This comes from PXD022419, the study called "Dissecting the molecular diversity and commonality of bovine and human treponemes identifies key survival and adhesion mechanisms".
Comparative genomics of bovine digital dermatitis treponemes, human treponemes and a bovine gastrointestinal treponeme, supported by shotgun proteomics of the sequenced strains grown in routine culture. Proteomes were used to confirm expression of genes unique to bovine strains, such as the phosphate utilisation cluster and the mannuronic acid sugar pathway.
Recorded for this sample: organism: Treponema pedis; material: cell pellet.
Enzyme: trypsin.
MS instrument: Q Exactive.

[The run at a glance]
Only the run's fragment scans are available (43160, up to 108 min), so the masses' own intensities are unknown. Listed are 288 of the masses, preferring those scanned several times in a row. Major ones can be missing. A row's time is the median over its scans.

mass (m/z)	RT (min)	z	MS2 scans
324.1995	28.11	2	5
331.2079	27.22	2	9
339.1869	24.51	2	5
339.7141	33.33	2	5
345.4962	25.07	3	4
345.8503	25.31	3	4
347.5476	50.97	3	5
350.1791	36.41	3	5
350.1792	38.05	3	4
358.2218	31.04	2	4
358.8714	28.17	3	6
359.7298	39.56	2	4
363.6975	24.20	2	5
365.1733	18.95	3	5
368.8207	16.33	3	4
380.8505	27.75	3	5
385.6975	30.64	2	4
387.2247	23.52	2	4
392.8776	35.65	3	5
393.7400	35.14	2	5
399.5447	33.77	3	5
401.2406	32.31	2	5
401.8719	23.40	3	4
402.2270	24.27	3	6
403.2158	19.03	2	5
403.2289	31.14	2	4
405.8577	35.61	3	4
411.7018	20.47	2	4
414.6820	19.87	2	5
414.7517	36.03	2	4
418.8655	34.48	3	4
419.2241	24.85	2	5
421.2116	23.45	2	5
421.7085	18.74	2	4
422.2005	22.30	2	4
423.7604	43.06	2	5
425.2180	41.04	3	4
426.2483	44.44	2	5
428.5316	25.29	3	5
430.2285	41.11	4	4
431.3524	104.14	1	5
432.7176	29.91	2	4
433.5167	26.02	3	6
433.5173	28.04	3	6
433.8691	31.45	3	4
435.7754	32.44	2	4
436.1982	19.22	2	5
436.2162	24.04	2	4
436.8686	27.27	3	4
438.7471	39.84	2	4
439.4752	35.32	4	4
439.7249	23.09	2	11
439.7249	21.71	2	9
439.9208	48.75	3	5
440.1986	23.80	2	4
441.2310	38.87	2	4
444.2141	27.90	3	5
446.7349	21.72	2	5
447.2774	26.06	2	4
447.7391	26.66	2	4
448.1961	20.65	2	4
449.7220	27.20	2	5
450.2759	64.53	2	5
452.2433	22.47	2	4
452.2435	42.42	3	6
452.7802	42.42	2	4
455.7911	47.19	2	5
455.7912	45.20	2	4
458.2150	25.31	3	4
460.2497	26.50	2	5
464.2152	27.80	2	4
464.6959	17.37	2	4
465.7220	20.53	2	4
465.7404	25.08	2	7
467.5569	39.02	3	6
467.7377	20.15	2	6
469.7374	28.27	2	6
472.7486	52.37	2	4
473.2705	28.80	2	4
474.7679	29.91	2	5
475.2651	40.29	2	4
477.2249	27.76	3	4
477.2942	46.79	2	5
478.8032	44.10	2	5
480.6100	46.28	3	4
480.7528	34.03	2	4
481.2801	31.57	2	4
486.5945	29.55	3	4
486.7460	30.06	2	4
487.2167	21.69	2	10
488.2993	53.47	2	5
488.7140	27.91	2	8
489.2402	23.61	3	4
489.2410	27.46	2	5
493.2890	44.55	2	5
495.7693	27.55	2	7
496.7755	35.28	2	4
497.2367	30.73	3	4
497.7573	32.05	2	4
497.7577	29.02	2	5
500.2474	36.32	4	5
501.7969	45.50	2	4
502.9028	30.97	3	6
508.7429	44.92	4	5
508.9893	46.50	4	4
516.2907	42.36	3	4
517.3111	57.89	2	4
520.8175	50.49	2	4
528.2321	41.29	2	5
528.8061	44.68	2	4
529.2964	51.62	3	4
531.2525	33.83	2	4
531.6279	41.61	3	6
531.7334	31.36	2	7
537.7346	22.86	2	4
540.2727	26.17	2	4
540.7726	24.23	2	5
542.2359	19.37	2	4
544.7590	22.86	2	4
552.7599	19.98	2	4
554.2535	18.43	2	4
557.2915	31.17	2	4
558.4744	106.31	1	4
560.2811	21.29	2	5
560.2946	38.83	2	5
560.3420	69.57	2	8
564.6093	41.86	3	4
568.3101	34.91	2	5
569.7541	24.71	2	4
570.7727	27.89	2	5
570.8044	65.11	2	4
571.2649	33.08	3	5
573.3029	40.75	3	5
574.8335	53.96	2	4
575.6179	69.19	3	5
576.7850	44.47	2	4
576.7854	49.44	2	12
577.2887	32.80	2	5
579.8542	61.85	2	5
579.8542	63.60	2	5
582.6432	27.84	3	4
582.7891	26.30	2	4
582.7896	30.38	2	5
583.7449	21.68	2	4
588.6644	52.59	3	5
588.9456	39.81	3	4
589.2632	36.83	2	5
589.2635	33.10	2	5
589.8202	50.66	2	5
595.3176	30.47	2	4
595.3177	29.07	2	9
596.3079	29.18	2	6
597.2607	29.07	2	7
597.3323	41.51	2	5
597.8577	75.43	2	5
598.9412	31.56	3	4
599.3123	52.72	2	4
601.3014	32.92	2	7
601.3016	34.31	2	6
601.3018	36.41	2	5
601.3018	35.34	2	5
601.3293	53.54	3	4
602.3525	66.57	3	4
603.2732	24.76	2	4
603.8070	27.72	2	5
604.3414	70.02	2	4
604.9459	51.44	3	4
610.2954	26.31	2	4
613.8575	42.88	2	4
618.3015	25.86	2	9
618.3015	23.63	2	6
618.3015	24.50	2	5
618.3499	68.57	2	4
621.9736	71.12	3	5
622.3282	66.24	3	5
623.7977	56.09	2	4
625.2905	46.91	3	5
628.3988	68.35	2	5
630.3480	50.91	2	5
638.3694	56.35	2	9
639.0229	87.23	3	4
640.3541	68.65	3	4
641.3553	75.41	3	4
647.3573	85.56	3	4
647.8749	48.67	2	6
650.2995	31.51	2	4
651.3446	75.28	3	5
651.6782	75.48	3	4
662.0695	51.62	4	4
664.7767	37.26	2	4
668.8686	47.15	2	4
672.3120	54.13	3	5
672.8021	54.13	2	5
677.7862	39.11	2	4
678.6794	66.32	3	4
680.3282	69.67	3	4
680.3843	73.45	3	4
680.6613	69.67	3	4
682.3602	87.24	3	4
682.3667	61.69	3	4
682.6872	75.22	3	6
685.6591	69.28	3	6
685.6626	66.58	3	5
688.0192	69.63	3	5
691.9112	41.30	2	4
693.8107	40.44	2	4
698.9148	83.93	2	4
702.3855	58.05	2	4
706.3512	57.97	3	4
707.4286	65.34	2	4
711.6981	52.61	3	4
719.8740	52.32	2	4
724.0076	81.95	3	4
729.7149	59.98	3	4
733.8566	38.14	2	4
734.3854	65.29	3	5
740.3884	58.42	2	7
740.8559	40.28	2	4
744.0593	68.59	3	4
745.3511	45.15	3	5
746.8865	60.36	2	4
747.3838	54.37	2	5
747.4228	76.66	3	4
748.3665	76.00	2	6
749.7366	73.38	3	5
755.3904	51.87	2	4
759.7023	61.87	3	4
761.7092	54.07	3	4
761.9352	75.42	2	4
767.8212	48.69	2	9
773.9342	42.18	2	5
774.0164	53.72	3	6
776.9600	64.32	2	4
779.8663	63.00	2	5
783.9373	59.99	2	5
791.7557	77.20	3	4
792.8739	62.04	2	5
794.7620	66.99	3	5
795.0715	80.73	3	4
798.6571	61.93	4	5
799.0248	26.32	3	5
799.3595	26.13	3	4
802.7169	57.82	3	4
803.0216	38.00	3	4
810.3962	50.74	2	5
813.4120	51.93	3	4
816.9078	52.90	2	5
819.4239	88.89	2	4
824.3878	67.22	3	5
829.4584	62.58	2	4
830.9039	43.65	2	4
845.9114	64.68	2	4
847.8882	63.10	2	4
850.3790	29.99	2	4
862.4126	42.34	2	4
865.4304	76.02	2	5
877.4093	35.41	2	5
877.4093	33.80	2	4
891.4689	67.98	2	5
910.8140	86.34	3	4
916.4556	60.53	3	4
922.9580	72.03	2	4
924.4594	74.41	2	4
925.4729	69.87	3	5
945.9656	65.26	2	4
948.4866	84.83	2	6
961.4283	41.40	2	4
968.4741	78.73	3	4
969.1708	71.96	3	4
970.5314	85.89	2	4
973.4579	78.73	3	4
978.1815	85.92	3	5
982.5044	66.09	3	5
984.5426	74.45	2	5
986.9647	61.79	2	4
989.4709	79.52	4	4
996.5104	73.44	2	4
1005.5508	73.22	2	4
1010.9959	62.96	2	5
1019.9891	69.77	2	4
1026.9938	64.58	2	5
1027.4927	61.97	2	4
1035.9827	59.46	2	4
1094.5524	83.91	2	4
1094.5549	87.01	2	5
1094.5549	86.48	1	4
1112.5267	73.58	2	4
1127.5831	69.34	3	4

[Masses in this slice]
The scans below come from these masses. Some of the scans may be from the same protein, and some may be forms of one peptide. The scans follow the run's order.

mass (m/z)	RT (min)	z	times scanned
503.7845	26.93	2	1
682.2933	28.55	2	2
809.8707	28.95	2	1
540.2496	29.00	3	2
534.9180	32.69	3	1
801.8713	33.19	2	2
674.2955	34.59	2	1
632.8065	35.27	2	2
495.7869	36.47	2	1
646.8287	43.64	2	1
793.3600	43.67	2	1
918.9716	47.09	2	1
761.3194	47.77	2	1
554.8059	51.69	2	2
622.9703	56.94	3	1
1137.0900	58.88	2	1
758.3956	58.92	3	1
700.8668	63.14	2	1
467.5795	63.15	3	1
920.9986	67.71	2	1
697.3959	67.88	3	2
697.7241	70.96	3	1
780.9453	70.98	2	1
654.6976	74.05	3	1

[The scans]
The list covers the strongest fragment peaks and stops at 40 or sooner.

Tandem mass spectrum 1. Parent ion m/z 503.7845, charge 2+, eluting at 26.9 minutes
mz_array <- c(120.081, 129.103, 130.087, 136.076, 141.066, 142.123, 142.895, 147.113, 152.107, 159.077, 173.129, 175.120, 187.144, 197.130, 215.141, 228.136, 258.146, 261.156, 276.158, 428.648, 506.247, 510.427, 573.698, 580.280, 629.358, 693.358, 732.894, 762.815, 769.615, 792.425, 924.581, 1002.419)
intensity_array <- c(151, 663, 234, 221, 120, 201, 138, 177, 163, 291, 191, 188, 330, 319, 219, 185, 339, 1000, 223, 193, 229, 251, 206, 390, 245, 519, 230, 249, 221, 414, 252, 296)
Match: LTVINM[Oxidation]TAK (99%)
From: 5-nitroimidazole antibiotic resistance protein (TPE_2661, S6A272, Treponema pedis)
Annotation: 129.103 [y1-H2O+], 130.087 [y1-NH3+], 147.113 [y1+], 187.144 [a2+], 197.130 [b2-H2O+], 215.141 [b2+], 580.280 [y5+], 629.358 [y6-CH4SO+], 693.358 [y6+], 792.425 [y7+]

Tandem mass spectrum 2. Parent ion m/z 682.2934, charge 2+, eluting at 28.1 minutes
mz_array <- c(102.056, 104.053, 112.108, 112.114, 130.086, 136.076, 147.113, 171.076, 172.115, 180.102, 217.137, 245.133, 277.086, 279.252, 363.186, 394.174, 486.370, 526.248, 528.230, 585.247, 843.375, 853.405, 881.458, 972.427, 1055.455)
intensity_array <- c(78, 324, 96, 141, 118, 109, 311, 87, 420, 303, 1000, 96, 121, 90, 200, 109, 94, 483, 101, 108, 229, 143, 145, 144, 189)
Match: MLM[Oxidation]ESTEYTDK (95%)
From: 8-amino-7-ketopelargonate synthase (TPE_1885, S6A8S9, Treponema pedis)
Annotation: 102.056 [immonium E], 104.053 [immonium M], 130.086 [y1-NH3+], 136.076 [immonium Y], 147.113 [y1+], 217.137 [a2+], 245.133 [b2+], 277.086 [int. M[Oxidation]E], 363.186 [y3+], 526.248 [y4+], 843.375 [y7+], 972.427 [y8+], 1055.455 [y9-CH4SO+]

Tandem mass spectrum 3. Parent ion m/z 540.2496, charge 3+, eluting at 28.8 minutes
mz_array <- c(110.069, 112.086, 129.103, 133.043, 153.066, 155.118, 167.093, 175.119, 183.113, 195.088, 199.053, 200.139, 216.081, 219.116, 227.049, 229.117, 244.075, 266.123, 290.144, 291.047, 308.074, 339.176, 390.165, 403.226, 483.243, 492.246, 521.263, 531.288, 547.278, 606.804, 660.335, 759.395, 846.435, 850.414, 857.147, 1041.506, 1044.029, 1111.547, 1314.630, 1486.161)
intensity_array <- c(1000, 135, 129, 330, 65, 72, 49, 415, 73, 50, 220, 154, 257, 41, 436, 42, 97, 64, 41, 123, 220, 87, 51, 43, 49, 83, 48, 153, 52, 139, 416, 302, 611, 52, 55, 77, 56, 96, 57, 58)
Match: C[Carbamidomethyl]M[Oxidation]VTAGHSVEQLDR (99%)
From: 8-amino-7-ketopelargonate synthase (TPE_1885, S6A8S9, Treponema pedis)
Annotation: 110.069 [immonium H], 112.086 [immonium R-NH3], 133.043 [a1+], 167.093 [int. GH-CO], 175.119 [y1+], 195.088 [int. GH], 229.117 [int. VE], 244.075 [b2-CH4SO+], 266.123 [int. AGH], 290.144 [y2+], 308.074 [b2+], 403.226 [y3+], 483.243 [y8-H2O++], 492.246 [y8++], 531.288 [y4+], 547.278 [y10-H2O++], 606.804 [y11++], 660.335 [y5+], 759.395 [y6+], 846.435 [y7+], 1111.547 [y10+]

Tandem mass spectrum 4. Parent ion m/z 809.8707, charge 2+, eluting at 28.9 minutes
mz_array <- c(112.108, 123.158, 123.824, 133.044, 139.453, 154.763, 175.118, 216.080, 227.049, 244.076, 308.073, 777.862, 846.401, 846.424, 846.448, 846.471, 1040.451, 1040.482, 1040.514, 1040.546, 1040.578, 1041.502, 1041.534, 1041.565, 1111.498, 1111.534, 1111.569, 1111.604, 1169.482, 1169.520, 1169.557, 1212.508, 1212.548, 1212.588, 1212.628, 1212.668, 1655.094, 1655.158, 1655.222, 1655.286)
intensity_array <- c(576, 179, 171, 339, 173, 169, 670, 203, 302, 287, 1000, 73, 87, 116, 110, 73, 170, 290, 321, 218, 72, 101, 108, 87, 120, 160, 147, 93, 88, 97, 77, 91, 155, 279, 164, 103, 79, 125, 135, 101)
Same neutral mass as scan 3, at another charge and at about the same time. Recurring here: that scan's b2+, y1+, y7+ and y10+.
Match: C[Carbamidomethyl]M[Oxidation]VTAGHSVEQLDR (90%)
From: 8-amino-7-ketopelargonate synthase (TPE_1885, S6A8S9, Treponema pedis)
Annotation: 133.044 [a1+], 175.118 [y1+], 244.076 [b2-CH4SO+], 308.073 [b2+], 777.862 [prec-CH4SO++], 846.424 [y7+], 1040.514 [y9+], 1111.534 [y10+], 1212.588 [y11+]

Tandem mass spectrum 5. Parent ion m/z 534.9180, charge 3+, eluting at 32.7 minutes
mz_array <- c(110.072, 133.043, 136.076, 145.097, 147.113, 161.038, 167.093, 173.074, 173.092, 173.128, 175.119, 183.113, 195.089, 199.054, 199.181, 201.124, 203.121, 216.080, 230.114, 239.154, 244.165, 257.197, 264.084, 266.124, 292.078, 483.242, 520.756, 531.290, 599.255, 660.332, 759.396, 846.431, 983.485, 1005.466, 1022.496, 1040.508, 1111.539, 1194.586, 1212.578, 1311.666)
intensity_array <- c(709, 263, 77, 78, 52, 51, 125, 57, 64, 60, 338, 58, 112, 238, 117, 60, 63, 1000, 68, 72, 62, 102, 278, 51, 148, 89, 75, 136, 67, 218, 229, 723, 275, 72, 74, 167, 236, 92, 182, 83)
Compared with scan 4, this peptide measures about 15.99 Da lighter. Shared peaks include that scan's y1+, y7+, y9+, y10+ and y11+. Shifted by that mass: that scan's b2+ to 292.078.
Match: C[Carbamidomethyl]MVTAGHSVEQLDR (99%)
From: 8-amino-7-ketopelargonate synthase (TPE_1885, S6A8S9, Treponema pedis)
Annotation: 110.072 [immonium H], 133.043 [a1+], 145.097 [int. TA-CO], 167.093 [int. GH-CO], 173.092 [int. TA], 173.128 [int. VT-CO], 175.119 [y1+], 183.113 [int. VT-H2O], 195.089 [int. GH], 201.124 [int. VT], 230.114 [int. TAG], 264.084 [a2+], 266.124 [int. AGH], 292.078 [b2+], 483.242 [y8-H2O++], 520.756 [y9++], 531.290 [y4+], 660.332 [y5+], 759.396 [y6+], 846.431 [y7+], 983.485 [y8+], 1022.496 [y9-H2O+], 1040.508 [y9+], 1111.539 [y10+], 1194.586 [y11-H2O+], 1212.578 [y11+], 1311.666 [y12+]

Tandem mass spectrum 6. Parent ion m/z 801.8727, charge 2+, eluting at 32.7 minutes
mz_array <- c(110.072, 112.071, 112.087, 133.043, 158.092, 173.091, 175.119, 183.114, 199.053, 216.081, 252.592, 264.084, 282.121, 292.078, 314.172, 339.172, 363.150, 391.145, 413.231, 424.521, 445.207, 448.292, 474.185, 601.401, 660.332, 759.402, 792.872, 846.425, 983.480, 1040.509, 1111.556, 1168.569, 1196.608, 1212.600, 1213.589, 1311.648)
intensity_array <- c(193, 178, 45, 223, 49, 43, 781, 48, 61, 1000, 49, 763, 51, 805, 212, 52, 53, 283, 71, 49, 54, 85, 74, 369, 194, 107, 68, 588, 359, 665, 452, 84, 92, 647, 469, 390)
Same neutral mass as scan 5, at another charge and at about the same time. Shared peaks include that scan's y5+, y6+, y7+, y8+, y9+, y10+, y11+ and y12+.
Match: C[Carbamidomethyl]MVTAGHSVEQLDR (99%)
From: 8-amino-7-ketopelargonate synthase (TPE_1885, S6A8S9, Treponema pedis)
Annotation: 110.072 [immonium H], 112.087 [immonium R-NH3], 133.043 [a1+], 158.092 [y1-NH3+], 173.091 [int. TA], 175.119 [y1+], 264.084 [a2+], 282.121 [int. GHS], 292.078 [b2+], 363.150 [a3+], 391.145 [b3+], 474.185 [b4-H2O+], 660.332 [y5+], 759.402 [y6+], 792.872 [prec-H2O++], 846.425 [y7+], 983.480 [y8+], 1040.509 [y9+], 1111.556 [y10+], 1212.600 [y11+], 1311.648 [y12+]

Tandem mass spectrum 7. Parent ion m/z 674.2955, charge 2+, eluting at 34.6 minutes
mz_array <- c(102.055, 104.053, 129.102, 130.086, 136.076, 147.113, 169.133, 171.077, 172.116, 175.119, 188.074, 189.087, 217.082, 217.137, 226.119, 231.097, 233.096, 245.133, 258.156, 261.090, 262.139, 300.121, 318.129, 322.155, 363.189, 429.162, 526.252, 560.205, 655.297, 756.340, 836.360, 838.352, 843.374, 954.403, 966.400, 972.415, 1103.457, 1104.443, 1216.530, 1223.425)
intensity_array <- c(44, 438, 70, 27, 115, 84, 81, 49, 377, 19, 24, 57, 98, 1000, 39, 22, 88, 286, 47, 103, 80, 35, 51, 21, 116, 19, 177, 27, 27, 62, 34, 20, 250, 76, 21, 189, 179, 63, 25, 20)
Against scan 2, this peptide measures about 16.00 Da lighter. Shared peaks include scan 2's b2+, y1+, y3+, y4+, y7+ and y8+.
Match: MLMESTEYTDK (99%)
From: 8-amino-7-ketopelargonate synthase (TPE_1885, S6A8S9, Treponema pedis)
Annotation: 102.055 [immonium E], 104.053 [immonium M], 129.102 [y1-H2O+], 130.086 [y1-NH3+], 136.076 [immonium Y], 147.113 [y1+], 171.077 [int. ST-H2O], 189.087 [int. ST], 217.082 [int. ES], 217.137 [a2+], 231.097 [int. TE], 233.096 [int. ME-CO], 245.133 [b2+], 261.090 [int. ME], 262.139 [y2+], 300.121 [int. EST-H2O], 318.129 [int. EST], 363.189 [y3+], 526.252 [y4+], 655.297 [y5+], 756.340 [y6+], 843.374 [y7+], 954.403 [y8-H2O+], 972.415 [y8+], 1103.457 [y9+], 1216.530 [y10+]

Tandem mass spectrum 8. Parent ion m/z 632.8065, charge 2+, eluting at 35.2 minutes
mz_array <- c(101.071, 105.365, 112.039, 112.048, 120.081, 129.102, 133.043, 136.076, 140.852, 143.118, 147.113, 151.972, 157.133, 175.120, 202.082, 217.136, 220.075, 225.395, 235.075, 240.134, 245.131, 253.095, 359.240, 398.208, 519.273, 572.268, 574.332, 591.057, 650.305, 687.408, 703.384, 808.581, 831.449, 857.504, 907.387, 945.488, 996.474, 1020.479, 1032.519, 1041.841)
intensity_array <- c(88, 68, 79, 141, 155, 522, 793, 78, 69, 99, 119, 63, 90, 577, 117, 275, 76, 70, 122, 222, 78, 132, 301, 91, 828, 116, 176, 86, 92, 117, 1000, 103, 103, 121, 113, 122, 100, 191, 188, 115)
Match: MIIEQSDC[Carbamidomethyl]IR (90%)
From: 5-nitroimidazole antibiotic resistance protein (TPE_2661, S6A272, Treponema pedis)
Annotation: 101.071 [immonium Q], 133.043 [immonium C(cam)], 175.120 [y1+], 217.136 [a2+], 245.131 [b2+], 650.305 [y5+], 907.387 [y7+], 1020.479 [y8+]

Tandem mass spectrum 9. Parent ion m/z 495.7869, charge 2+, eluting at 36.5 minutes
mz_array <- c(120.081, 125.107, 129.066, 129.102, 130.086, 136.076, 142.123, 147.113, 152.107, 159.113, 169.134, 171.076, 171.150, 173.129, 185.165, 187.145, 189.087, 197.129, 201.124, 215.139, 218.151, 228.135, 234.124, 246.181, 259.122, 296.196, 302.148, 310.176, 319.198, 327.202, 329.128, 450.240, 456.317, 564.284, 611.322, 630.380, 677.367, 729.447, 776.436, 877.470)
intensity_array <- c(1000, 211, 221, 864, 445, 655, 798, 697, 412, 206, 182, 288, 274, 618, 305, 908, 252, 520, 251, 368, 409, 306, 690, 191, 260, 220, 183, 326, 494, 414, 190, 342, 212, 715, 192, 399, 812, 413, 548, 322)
Relative to scan 1, the neutral mass is about 16.00 Da lighter. Recurring here: that scan's b2+ and y1+. Shifted by that mass: that scan's y5+ to 564.284, y6+ to 677.367, y7+ to 776.436.
Match: LTVINMTAK (99%)
From: 5-nitroimidazole antibiotic resistance protein (TPE_2661, S6A272, Treponema pedis)
Annotation: 129.102 [y1-H2O+], 130.086 [y1-NH3+], 147.113 [y1+], 187.145 [a2+], 197.129 [b2-H2O+], 201.124 [y2-NH3+], 215.139 [b2+], 218.151 [y2+], 228.135 [int. IN], 296.196 [b3-H2O+], 319.198 [y3+], 327.202 [int. VIN], 450.240 [y4+], 564.284 [y5+], 677.367 [y6+], 776.436 [y7+]

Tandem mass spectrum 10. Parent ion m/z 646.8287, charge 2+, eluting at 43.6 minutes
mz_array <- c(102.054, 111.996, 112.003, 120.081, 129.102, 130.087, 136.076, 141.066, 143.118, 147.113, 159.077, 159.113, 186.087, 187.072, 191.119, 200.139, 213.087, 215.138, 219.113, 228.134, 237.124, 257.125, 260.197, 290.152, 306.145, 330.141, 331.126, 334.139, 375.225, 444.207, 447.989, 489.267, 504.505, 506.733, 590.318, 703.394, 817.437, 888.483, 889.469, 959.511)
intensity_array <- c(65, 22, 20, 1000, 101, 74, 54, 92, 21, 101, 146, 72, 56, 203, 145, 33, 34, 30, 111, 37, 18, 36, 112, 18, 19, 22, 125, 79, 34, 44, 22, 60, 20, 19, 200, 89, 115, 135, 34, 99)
Match: GEFAANITNDLK (99%)
From: Uncharacterized protein (TPE_2749, S6A5B4, Treponema pedis)
Annotation: 102.054 [immonium E], 120.081 [immonium F], 129.102 [y1-H2O+], 130.087 [y1-NH3+], 147.113 [y1+], 159.077 [a2+], 186.087 [int. AN], 187.072 [b2+], 191.119 [int. FA-CO], 200.139 [int. NI-CO], 215.138 [int. IT], 219.113 [int. FA], 228.134 [int. NI], 257.125 [int. AAN], 260.197 [y2+], 290.152 [int. FAA], 306.145 [a3+], 331.126 [int. TND], 334.139 [b3+], 375.225 [y3+], 444.207 [int. ITND], 489.267 [y4+], 590.318 [y5+], 703.394 [y6+], 817.437 [y7+], 888.483 [y8+], 959.511 [y9+]

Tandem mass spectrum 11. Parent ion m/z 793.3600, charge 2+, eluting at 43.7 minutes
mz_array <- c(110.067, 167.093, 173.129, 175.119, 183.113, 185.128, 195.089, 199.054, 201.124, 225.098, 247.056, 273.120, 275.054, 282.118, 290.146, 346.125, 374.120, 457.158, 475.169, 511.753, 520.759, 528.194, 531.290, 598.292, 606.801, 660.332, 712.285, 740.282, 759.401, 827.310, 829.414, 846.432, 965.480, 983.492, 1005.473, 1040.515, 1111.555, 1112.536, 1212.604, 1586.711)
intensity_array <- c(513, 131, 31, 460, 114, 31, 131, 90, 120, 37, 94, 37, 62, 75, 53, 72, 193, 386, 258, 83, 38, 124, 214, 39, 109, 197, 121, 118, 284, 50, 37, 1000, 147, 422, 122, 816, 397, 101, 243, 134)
Relative to scan 6, this peptide measures about 17.03 Da lighter. The peaks in common include that scan's y1+, y5+, y6+, y7+, y8+, y9+, y10+ and y11+. Moved by the same mass: that scan's b2+ to 275.054, b3+ to 374.120.
Match: C[Pyro-carbamidomethyl]MVTAGHSVEQLDR (75%)
From: 8-amino-7-ketopelargonate synthase (TPE_1885, S6A8S9, Treponema pedis), if the peptide is right
Annotation: 167.093 [int. GH-CO], 173.129 [int. VT-CO], 175.119 [y1+], 183.113 [int. VT-H2O], 195.089 [int. GH], 201.124 [int. VT], 225.098 [int. HS], 247.056 [a2+], 273.120 [y2-NH3+], 275.054 [b2+], 282.118 [int. GHS], 290.146 [y2+], 346.125 [a3+], 374.120 [b3+], 457.158 [b4-H2O+], 475.169 [b4+], 511.753 [y9-H2O++], 520.759 [y9++], 528.194 [b5-H2O+], 531.290 [y4+], 598.292 [y11-NH3++], 606.801 [y11++], 660.332 [y5+], 740.282 [b7+], 759.401 [y6+], 827.310 [b8+], 829.414 [y7-NH3+], 846.432 [y7+], 965.480 [y8-H2O+], 983.492 [y8+], 1040.515 [y9+], 1111.555 [y10+], 1212.604 [y11+]

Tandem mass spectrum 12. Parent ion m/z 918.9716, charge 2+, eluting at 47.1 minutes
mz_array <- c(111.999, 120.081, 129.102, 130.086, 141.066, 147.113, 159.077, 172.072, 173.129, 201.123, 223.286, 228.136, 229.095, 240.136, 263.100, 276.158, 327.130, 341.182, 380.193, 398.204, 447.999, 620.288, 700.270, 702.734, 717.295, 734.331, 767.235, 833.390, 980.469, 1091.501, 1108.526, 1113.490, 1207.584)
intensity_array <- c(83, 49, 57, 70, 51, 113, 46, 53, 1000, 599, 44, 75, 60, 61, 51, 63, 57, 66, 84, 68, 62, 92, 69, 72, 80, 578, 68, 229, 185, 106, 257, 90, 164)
Match: SIIGTGTVQFVNNTEEK (99%)
From: 5-nitroimidazole antibiotic resistance protein (TPE_2661, S6A272, Treponema pedis)
Annotation: 120.081 [immonium F], 129.102 [y1-H2O+], 130.086 [y1-NH3+], 141.066 [int. GT-H2O], 147.113 [y1+], 159.077 [int. GT], 173.129 [a2+], 201.123 [b2+], 228.136 [int. VQ], 229.095 [int. NN], 276.158 [y2+], 620.288 [y5+], 734.331 [y6+], 980.469 [y8+], 1091.501 [y9-NH3+], 1108.526 [y9+], 1207.584 [y10+]

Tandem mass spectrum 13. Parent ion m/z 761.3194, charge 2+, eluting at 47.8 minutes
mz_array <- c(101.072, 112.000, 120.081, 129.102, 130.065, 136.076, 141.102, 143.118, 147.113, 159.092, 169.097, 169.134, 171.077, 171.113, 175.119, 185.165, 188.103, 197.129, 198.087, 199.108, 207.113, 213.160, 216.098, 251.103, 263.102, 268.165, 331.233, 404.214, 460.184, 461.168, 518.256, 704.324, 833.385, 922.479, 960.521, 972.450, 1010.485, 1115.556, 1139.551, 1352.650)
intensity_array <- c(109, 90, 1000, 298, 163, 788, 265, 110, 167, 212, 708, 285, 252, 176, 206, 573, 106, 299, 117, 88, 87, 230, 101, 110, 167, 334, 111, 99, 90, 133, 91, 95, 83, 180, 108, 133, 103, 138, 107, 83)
Match: none found

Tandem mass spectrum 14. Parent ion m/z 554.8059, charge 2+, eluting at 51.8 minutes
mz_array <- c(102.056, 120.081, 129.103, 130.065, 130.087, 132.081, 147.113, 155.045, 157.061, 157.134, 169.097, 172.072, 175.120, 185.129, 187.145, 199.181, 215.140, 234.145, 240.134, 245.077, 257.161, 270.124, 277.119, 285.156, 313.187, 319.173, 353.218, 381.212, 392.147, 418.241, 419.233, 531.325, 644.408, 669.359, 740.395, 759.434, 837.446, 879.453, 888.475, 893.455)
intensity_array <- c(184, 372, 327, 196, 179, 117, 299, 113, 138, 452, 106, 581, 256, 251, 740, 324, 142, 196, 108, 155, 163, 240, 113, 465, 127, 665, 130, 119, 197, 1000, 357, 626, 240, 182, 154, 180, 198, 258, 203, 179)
Match: ALSPAVEFFK (99%)
From: Glutamate racemase (murI, S6A4H0, Treponema pedis)
Annotation: 102.056 [immonium E], 120.081 [immonium F], 129.103 [y1-H2O+], 130.087 [y1-NH3+], 147.113 [y1+], 157.134 [a2+], 185.129 [b2+], 419.233 [y7++], 669.359 [y5+], 740.395 [y6+], 837.446 [y7+]
Probably mixed in: GNIIASSEEDLIVGSR, 3+, precursor 553.96. Ions: 172.072 [b2+], 175.120 [y1+], 285.156 [b3+], 319.173 [y3+], 418.241 [y4+], 531.325 [y5+], 644.408 [y6+], 759.434 [y7+], 888.475 [y8+]

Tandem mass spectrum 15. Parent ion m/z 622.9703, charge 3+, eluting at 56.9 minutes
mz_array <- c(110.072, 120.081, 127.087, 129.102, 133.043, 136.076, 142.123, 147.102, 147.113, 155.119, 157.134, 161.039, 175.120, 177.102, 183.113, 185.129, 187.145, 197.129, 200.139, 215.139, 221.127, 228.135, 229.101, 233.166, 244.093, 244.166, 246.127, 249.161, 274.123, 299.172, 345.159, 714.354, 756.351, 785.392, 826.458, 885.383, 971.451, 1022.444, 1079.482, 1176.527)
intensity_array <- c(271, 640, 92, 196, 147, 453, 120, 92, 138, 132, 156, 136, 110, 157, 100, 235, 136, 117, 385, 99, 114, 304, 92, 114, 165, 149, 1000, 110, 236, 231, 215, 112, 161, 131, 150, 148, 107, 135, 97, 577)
Match: ITFLDTPGHEAFTMMR (90%)
From: Translation initiation factor IF-2 (infB, A0AAE6IRQ9, Treponema phagedenis)
Annotation: 110.072 [immonium H], 120.081 [immonium F], 175.120 [y1+], 187.145 [a2+], 197.129 [b2-H2O+], 215.139 [b2+], 756.351 [y6+], 885.383 [y7+], 1022.444 [y8+], 1079.482 [y9+], 1176.527 [y10+]

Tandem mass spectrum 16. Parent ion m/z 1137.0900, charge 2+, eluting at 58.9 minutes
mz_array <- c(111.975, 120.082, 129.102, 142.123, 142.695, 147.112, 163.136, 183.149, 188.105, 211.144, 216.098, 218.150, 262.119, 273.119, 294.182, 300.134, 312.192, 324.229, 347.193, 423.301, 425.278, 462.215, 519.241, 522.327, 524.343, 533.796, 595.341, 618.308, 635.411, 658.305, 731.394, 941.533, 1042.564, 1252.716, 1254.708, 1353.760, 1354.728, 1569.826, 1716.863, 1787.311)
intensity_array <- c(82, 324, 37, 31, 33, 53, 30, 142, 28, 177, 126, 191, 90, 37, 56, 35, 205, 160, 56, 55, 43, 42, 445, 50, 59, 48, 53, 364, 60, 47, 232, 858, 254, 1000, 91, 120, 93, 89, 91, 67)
Match: LGFNTGNSETPITPIIVGDEAK (99%)
From: 8-amino-7-ketopelargonate synthase (TPE_1885, S6A8S9, Treponema pedis)
Annotation: 120.082 [immonium F], 129.102 [y1-H2O+], 147.112 [y1+], 183.149 [int. PI-CO], 188.105 [int. NT-CO], 211.144 [int. PI], 216.098 [int. NT], 218.150 [y2+], 262.119 [int. FN], 273.119 [int. NTG], 294.182 [int. TPI-H2O], 312.192 [int. TPI], 324.229 [int. PII], 347.193 [y3+], 425.278 [int. ITPI], 462.215 [y4+], 519.241 [y5+], 522.327 [int. PITPI], 595.341 [int. PIIVGD], 618.308 [y6+], 635.411 [int. PITPII], 731.394 [y7+], 941.533 [y9+], 1042.564 [y10+], 1252.716 [y12+], 1353.760 [y13+], 1569.826 [y15+]

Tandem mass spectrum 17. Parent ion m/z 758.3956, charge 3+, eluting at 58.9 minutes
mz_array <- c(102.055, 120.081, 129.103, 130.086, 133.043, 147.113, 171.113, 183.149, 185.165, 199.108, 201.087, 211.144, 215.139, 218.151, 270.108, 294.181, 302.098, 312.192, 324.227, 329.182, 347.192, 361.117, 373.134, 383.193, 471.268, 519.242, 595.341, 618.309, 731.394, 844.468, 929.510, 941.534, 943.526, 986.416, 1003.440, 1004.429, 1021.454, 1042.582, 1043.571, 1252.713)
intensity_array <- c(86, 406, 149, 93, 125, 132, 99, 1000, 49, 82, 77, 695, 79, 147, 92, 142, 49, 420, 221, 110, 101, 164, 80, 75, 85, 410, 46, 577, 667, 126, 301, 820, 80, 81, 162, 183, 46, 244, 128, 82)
The same neutral mass as scan 16, at another charge and at about the same time. Recurring here: scan 16's y2+, y3+, y5+, y6+, y7+, y9+, y10+ and y12+.
Match: LGFNTGNSETPITPIIVGDEAK (99%)
From: 8-amino-7-ketopelargonate synthase (TPE_1885, S6A8S9, Treponema pedis)
Annotation: 102.055 [immonium E], 120.081 [immonium F], 129.103 [y1-H2O+], 130.086 [y1-NH3+], 147.113 [y1+], 171.113 [b2+], 183.149 [int. PI-CO], 199.108 [int. TP], 201.087 [int. EA], 211.144 [int. PI], 215.139 [int. IT], 218.151 [y2+], 294.181 [int. TPI-H2O], 302.098 [int. GDE], 312.192 [int. TPI], 324.227 [int. PII], 329.182 [y3-H2O+], 347.192 [y3+], 373.134 [int. GDEA], 471.268 [y9++], 519.242 [y5+], 595.341 [int. PIIVGD], 618.309 [y6+], 731.394 [y7+], 844.468 [y8+], 941.534 [y9+], 1003.440 [b10-H2O+], 1004.429 [b10-NH3+], 1021.454 [b10+], 1042.582 [y10+], 1252.713 [y12+]

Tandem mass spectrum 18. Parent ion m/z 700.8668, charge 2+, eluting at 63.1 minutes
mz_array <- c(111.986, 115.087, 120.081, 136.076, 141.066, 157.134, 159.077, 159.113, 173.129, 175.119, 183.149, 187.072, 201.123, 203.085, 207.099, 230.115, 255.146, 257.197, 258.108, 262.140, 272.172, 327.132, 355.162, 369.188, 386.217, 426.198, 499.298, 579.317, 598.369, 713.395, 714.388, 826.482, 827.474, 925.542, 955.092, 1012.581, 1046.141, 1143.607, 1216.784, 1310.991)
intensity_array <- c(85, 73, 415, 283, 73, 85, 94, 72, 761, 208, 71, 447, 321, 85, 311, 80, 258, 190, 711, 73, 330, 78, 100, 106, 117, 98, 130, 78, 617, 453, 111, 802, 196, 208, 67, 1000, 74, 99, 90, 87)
Match: ADAMSVLDVLNPR (99%)
From: Uncharacterized protein (TPE_2749, S6A5B4, Treponema pedis)
Annotation: 159.077 [a2+], 175.119 [y1+], 187.072 [b2+], 203.085 [int. AM], 230.115 [a3+], 255.146 [y2-NH3+], 258.108 [b3+], 272.172 [y2+], 369.188 [y3-NH3+], 386.217 [y3+], 499.298 [y4+], 598.369 [y5+], 713.395 [y6+], 826.482 [y7+], 925.542 [y8+], 1012.581 [y9+], 1143.607 [y10+]

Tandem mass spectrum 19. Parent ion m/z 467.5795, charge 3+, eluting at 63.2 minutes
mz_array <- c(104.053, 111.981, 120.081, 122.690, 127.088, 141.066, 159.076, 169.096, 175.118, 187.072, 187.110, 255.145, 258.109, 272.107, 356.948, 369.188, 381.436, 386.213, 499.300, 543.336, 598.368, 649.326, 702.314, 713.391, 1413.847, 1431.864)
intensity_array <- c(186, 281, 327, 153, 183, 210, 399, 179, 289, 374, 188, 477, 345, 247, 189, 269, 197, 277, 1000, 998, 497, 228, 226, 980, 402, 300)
Same neutral mass as scan 18, in a different charge state and at about the same time. Recurring here: scan 18's b2+, b3+, y1+, y3+, y4+, y5+ and y6+.
Match: ADAMSVLDVLNPR (99%)
From: Uncharacterized protein (TPE_2749, S6A5B4, Treponema pedis)
Annotation: 104.053 [immonium M], 159.076 [a2+], 169.096 [int. SV-H2O], 175.118 [y1+], 187.072 [b2+], 187.110 [int. SV], 255.145 [y2-NH3+], 258.109 [b3+], 369.188 [y3-NH3+], 386.213 [y3+], 499.300 [y4+], 598.368 [y5+], 713.391 [y6+]

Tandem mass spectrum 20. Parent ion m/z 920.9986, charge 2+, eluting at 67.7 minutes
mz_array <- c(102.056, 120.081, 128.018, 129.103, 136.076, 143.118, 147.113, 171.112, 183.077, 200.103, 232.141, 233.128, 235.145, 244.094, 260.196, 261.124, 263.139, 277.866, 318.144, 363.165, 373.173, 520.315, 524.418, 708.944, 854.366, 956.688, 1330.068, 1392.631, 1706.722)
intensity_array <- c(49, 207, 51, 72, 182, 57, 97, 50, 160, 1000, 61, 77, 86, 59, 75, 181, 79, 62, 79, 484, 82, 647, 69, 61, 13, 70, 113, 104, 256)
Match: AQYVFLDSGIGGLPYLK (90%)
From: Glutamate racemase (murI, S6A4H0, Treponema pedis)
Annotation: 120.081 [immonium F], 129.103 [y1-H2O+], 136.076 [immonium Y], 143.118 [int. GI-CO], 147.113 [y1+], 171.112 [int. GI], 183.077 [b2-NH3+], 200.103 [b2+], 233.128 [int. PY-CO], 235.145 [int. YV-CO], 260.196 [y2+], 261.124 [int. PY], 263.139 [int. YV], 363.165 [b3+], 373.173 [int. LDSG], 520.315 [y4+]

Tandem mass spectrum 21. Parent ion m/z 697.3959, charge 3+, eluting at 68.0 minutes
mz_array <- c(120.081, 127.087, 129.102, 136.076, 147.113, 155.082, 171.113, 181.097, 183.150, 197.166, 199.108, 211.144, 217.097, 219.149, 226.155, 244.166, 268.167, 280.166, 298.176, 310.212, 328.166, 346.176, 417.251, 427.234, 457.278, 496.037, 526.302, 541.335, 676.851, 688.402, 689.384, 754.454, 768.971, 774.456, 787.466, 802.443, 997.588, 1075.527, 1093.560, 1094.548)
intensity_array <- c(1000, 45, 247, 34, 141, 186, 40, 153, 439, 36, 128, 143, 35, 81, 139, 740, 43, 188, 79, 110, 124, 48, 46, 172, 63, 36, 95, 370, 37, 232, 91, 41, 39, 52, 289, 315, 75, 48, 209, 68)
Match: KLFENGLFSGPIVFPTVPK (90%)
From: 8-amino-7-ketopelargonate synthase (TPE_1885, S6A8S9, Treponema pedis)
Annotation: 120.081 [immonium F], 127.087 [int. GP-CO], 129.102 [y1-H2O+], 147.113 [y1+], 155.082 [int. GP], 171.113 [int. GL], 181.097 [int. PT-H2O], 183.150 [int. PI-CO], 199.108 [int. PT], 211.144 [int. PI], 226.155 [y2-H2O+], 244.166 [y2+], 268.167 [int. GPI], 280.166 [int. PTV-H2O], 298.176 [int. PTV], 310.212 [int. PIV], 328.166 [int. FPT-H2O], 346.176 [int. FPT], 457.278 [int. PIVF], 541.335 [y5+], 688.402 [y6+], 787.466 [y7+], 802.443 [b7+], 997.588 [y9+], 1093.560 [b10+]

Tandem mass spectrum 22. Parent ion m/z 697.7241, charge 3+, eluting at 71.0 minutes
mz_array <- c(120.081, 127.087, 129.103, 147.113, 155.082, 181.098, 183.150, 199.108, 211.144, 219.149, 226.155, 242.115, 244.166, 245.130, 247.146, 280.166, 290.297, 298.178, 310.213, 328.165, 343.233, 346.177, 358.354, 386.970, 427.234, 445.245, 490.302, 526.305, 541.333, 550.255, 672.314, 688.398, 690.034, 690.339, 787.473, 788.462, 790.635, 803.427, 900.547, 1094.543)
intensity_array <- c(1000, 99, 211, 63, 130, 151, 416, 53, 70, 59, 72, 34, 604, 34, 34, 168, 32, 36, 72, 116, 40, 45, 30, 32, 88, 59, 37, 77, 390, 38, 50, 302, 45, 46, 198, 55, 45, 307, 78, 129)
Compared with scan 21, this peptide measures about 0.98 Da heavier. The peaks in common include that scan's y1+, y2+, y5+, y6+ and y7+. Moved by the same mass: that scan's b7+ to 803.427, b10+ to 1094.543.
Match: KLFEN[Deamidated]GLFSGPIVFPTVPK (90%)
From: 8-amino-7-ketopelargonate synthase (TPE_1885, S6A8S9, Treponema pedis)
Annotation: 120.081 [immonium F], 127.087 [int. GP-CO], 129.103 [y1-H2O+], 147.113 [y1+], 155.082 [int. GP], 181.098 [int. PT-H2O], 183.150 [int. PI-CO], 199.108 [int. PT], 211.144 [int. PI], 226.155 [y2-H2O+], 242.115 [int. SGP], 244.166 [y2+], 245.130 [int. FP], 280.166 [int. PTV-H2O], 298.178 [int. PTV], 310.213 [int. PIV], 328.165 [int. FPT-H2O], 343.233 [y3+], 346.177 [int. FPT], 445.245 [int. VFPT], 490.302 [y9-H2O++], 541.333 [y5+], 688.398 [y6+], 690.339 [b6+], 787.473 [y7+], 803.427 [b7+], 900.547 [y8+], 1094.543 [b10+]

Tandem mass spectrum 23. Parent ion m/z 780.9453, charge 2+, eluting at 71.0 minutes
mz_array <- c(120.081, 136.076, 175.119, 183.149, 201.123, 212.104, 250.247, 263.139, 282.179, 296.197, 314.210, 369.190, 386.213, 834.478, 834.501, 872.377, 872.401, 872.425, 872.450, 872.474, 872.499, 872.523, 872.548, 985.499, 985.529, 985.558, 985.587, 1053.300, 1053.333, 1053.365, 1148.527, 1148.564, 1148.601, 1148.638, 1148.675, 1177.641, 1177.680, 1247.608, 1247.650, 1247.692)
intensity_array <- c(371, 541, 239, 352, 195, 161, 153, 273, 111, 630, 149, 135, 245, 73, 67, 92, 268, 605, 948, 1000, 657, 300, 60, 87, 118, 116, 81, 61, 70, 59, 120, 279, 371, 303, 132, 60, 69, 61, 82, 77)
Match: LSLVYLPIFEPNR (99%)
From: Uncharacterized protein (TPE_2749, S6A5B4, Treponema pedis)
Annotation: 120.081 [immonium F], 136.076 [immonium Y], 175.119 [y1+], 201.123 [b2+], 212.104 [int. PN], 263.139 [int. VY], 296.197 [b3-H2O+], 314.210 [b3+], 369.190 [y3-NH3+], 386.213 [y3+], 872.474 [y7+], 985.558 [y8+], 1148.601 [y9+], 1247.692 [y10+]

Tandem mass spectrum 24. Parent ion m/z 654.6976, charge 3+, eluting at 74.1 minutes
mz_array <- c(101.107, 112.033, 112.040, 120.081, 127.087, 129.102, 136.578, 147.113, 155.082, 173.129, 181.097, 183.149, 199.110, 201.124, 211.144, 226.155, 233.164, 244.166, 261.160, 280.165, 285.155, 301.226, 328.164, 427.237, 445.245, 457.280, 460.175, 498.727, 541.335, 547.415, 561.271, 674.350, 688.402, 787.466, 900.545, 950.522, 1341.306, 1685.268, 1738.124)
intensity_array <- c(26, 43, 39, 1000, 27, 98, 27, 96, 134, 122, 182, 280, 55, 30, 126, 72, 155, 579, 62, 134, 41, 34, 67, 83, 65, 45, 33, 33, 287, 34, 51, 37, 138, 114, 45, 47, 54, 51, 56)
Relative to scan 21, the neutral mass is about 128.09 Da lighter. Shared peaks include that scan's y1+, y2+, y5+, y6+ and y7+. Moved by the same mass: that scan's b7+ to 674.350 (b6+ here).
Match: LFENGLFSGPIVFPTVPK (99%)
From: 8-amino-7-ketopelargonate synthase (TPE_1885, S6A8S9, Treponema pedis)
Annotation: 101.107 [immonium K], 120.081 [immonium F], 127.087 [int. GP-CO], 129.102 [y1-H2O+], 147.113 [y1+], 155.082 [int. GP], 173.129 [int. TV-CO], 181.097 [int. PT-H2O], 183.149 [int. PI-CO], 199.110 [int. PT], 201.124 [int. TV], 211.144 [int. PI], 226.155 [y2-H2O+], 233.164 [a2+], 244.166 [y2+], 261.160 [b2+], 285.155 [int. NGL], 445.245 [int. VFPT], 457.280 [int. PIVF], 541.335 [y5+], 561.271 [b5+], 674.350 [b6+], 688.402 [y6+], 787.466 [y7+], 900.545 [y8+]

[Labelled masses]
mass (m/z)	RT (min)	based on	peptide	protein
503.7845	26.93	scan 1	LTVINM[Oxidation]TAK	5-nitroimidazole antibiotic resistance protein (S6A272)
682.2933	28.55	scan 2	MLM[Oxidation]ESTEYTDK	8-amino-7-ketopelargonate synthase (S6A8S9)
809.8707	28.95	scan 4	C[Carbamidomethyl]M[Oxidation]VTAGHSVEQLDR	8-amino-7-ketopelargonate synthase (S6A8S9)
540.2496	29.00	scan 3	C[Carbamidomethyl]M[Oxidation]VTAGHSVEQLDR	8-amino-7-ketopelargonate synthase (S6A8S9)
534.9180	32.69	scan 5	C[Carbamidomethyl]MVTAGHSVEQLDR	8-amino-7-ketopelargonate synthase (S6A8S9)
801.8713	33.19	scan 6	C[Carbamidomethyl]MVTAGHSVEQLDR	8-amino-7-ketopelargonate synthase (S6A8S9)
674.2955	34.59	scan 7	MLMESTEYTDK	8-amino-7-ketopelargonate synthase (S6A8S9)
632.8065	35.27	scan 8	MIIEQSDC[Carbamidomethyl]IR	5-nitroimidazole antibiotic resistance protein (S6A272)
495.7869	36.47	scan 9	LTVINMTAK	5-nitroimidazole antibiotic resistance protein (S6A272)
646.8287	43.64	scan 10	GEFAANITNDLK	Uncharacterized protein (S6A5B4)
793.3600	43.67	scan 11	C[Pyro-carbamidomethyl]MVTAGHSVEQLDR (uncertain)	8-amino-7-ketopelargonate synthase (S6A8S9), if the peptide is right
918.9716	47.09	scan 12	SIIGTGTVQFVNNTEEK	5-nitroimidazole antibiotic resistance protein (S6A272)
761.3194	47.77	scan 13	unassigned	-
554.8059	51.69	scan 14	ALSPAVEFFK	murI
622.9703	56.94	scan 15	ITFLDTPGHEAFTMMR	infB
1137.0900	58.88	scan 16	LGFNTGNSETPITPIIVGDEAK	8-amino-7-ketopelargonate synthase (S6A8S9)
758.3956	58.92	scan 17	LGFNTGNSETPITPIIVGDEAK	8-amino-7-ketopelargonate synthase (S6A8S9)
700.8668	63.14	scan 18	ADAMSVLDVLNPR	Uncharacterized protein (S6A5B4)
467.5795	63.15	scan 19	ADAMSVLDVLNPR	Uncharacterized protein (S6A5B4)
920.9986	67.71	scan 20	AQYVFLDSGIGGLPYLK	murI
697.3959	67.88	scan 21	KLFENGLFSGPIVFPTVPK	8-amino-7-ketopelargonate synthase (S6A8S9)
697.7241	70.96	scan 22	KLFEN[Deamidated]GLFSGPIVFPTVPK	8-amino-7-ketopelargonate synthase (S6A8S9)
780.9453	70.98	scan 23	LSLVYLPIFEPNR	Uncharacterized protein (S6A5B4)
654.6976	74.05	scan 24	LFENGLFSGPIVFPTVPK	8-amino-7-ketopelargonate synthase (S6A8S9)

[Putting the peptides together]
- Scans 1, 8, 9 and 12: 3 peptides of 5-nitroimidazole antibiotic resistance protein (TPE_2661, S6A272, Treponema pedis). These scans cover residues 16-25, 97-113 and 145-153 of its 166 residues.
- Scans 2, 3, 4, 5, 6, 7, 16, 17, 21, 22 and 24: 5 peptides of 8-amino-7-ketopelargonate synthase (TPE_1885, S6A8S9, Treponema pedis). These scans cover residues 283-293, 308-329, 336-354 and 361-374 of its 389 residues. Scan 11 may belong here too.
- Scans 10, 18, 19 and 23: 3 peptides of Uncharacterized protein (TPE_2749, S6A5B4, Treponema pedis). These scans cover residues 135-147, 179-191 and 284-295 of its 432 residues.
- Scans 14 and 20: 2 peptides of Glutamate racemase (murI, S6A4H0, Treponema pedis). These scans cover residues 4-20 and 166-175 of its 264 residues.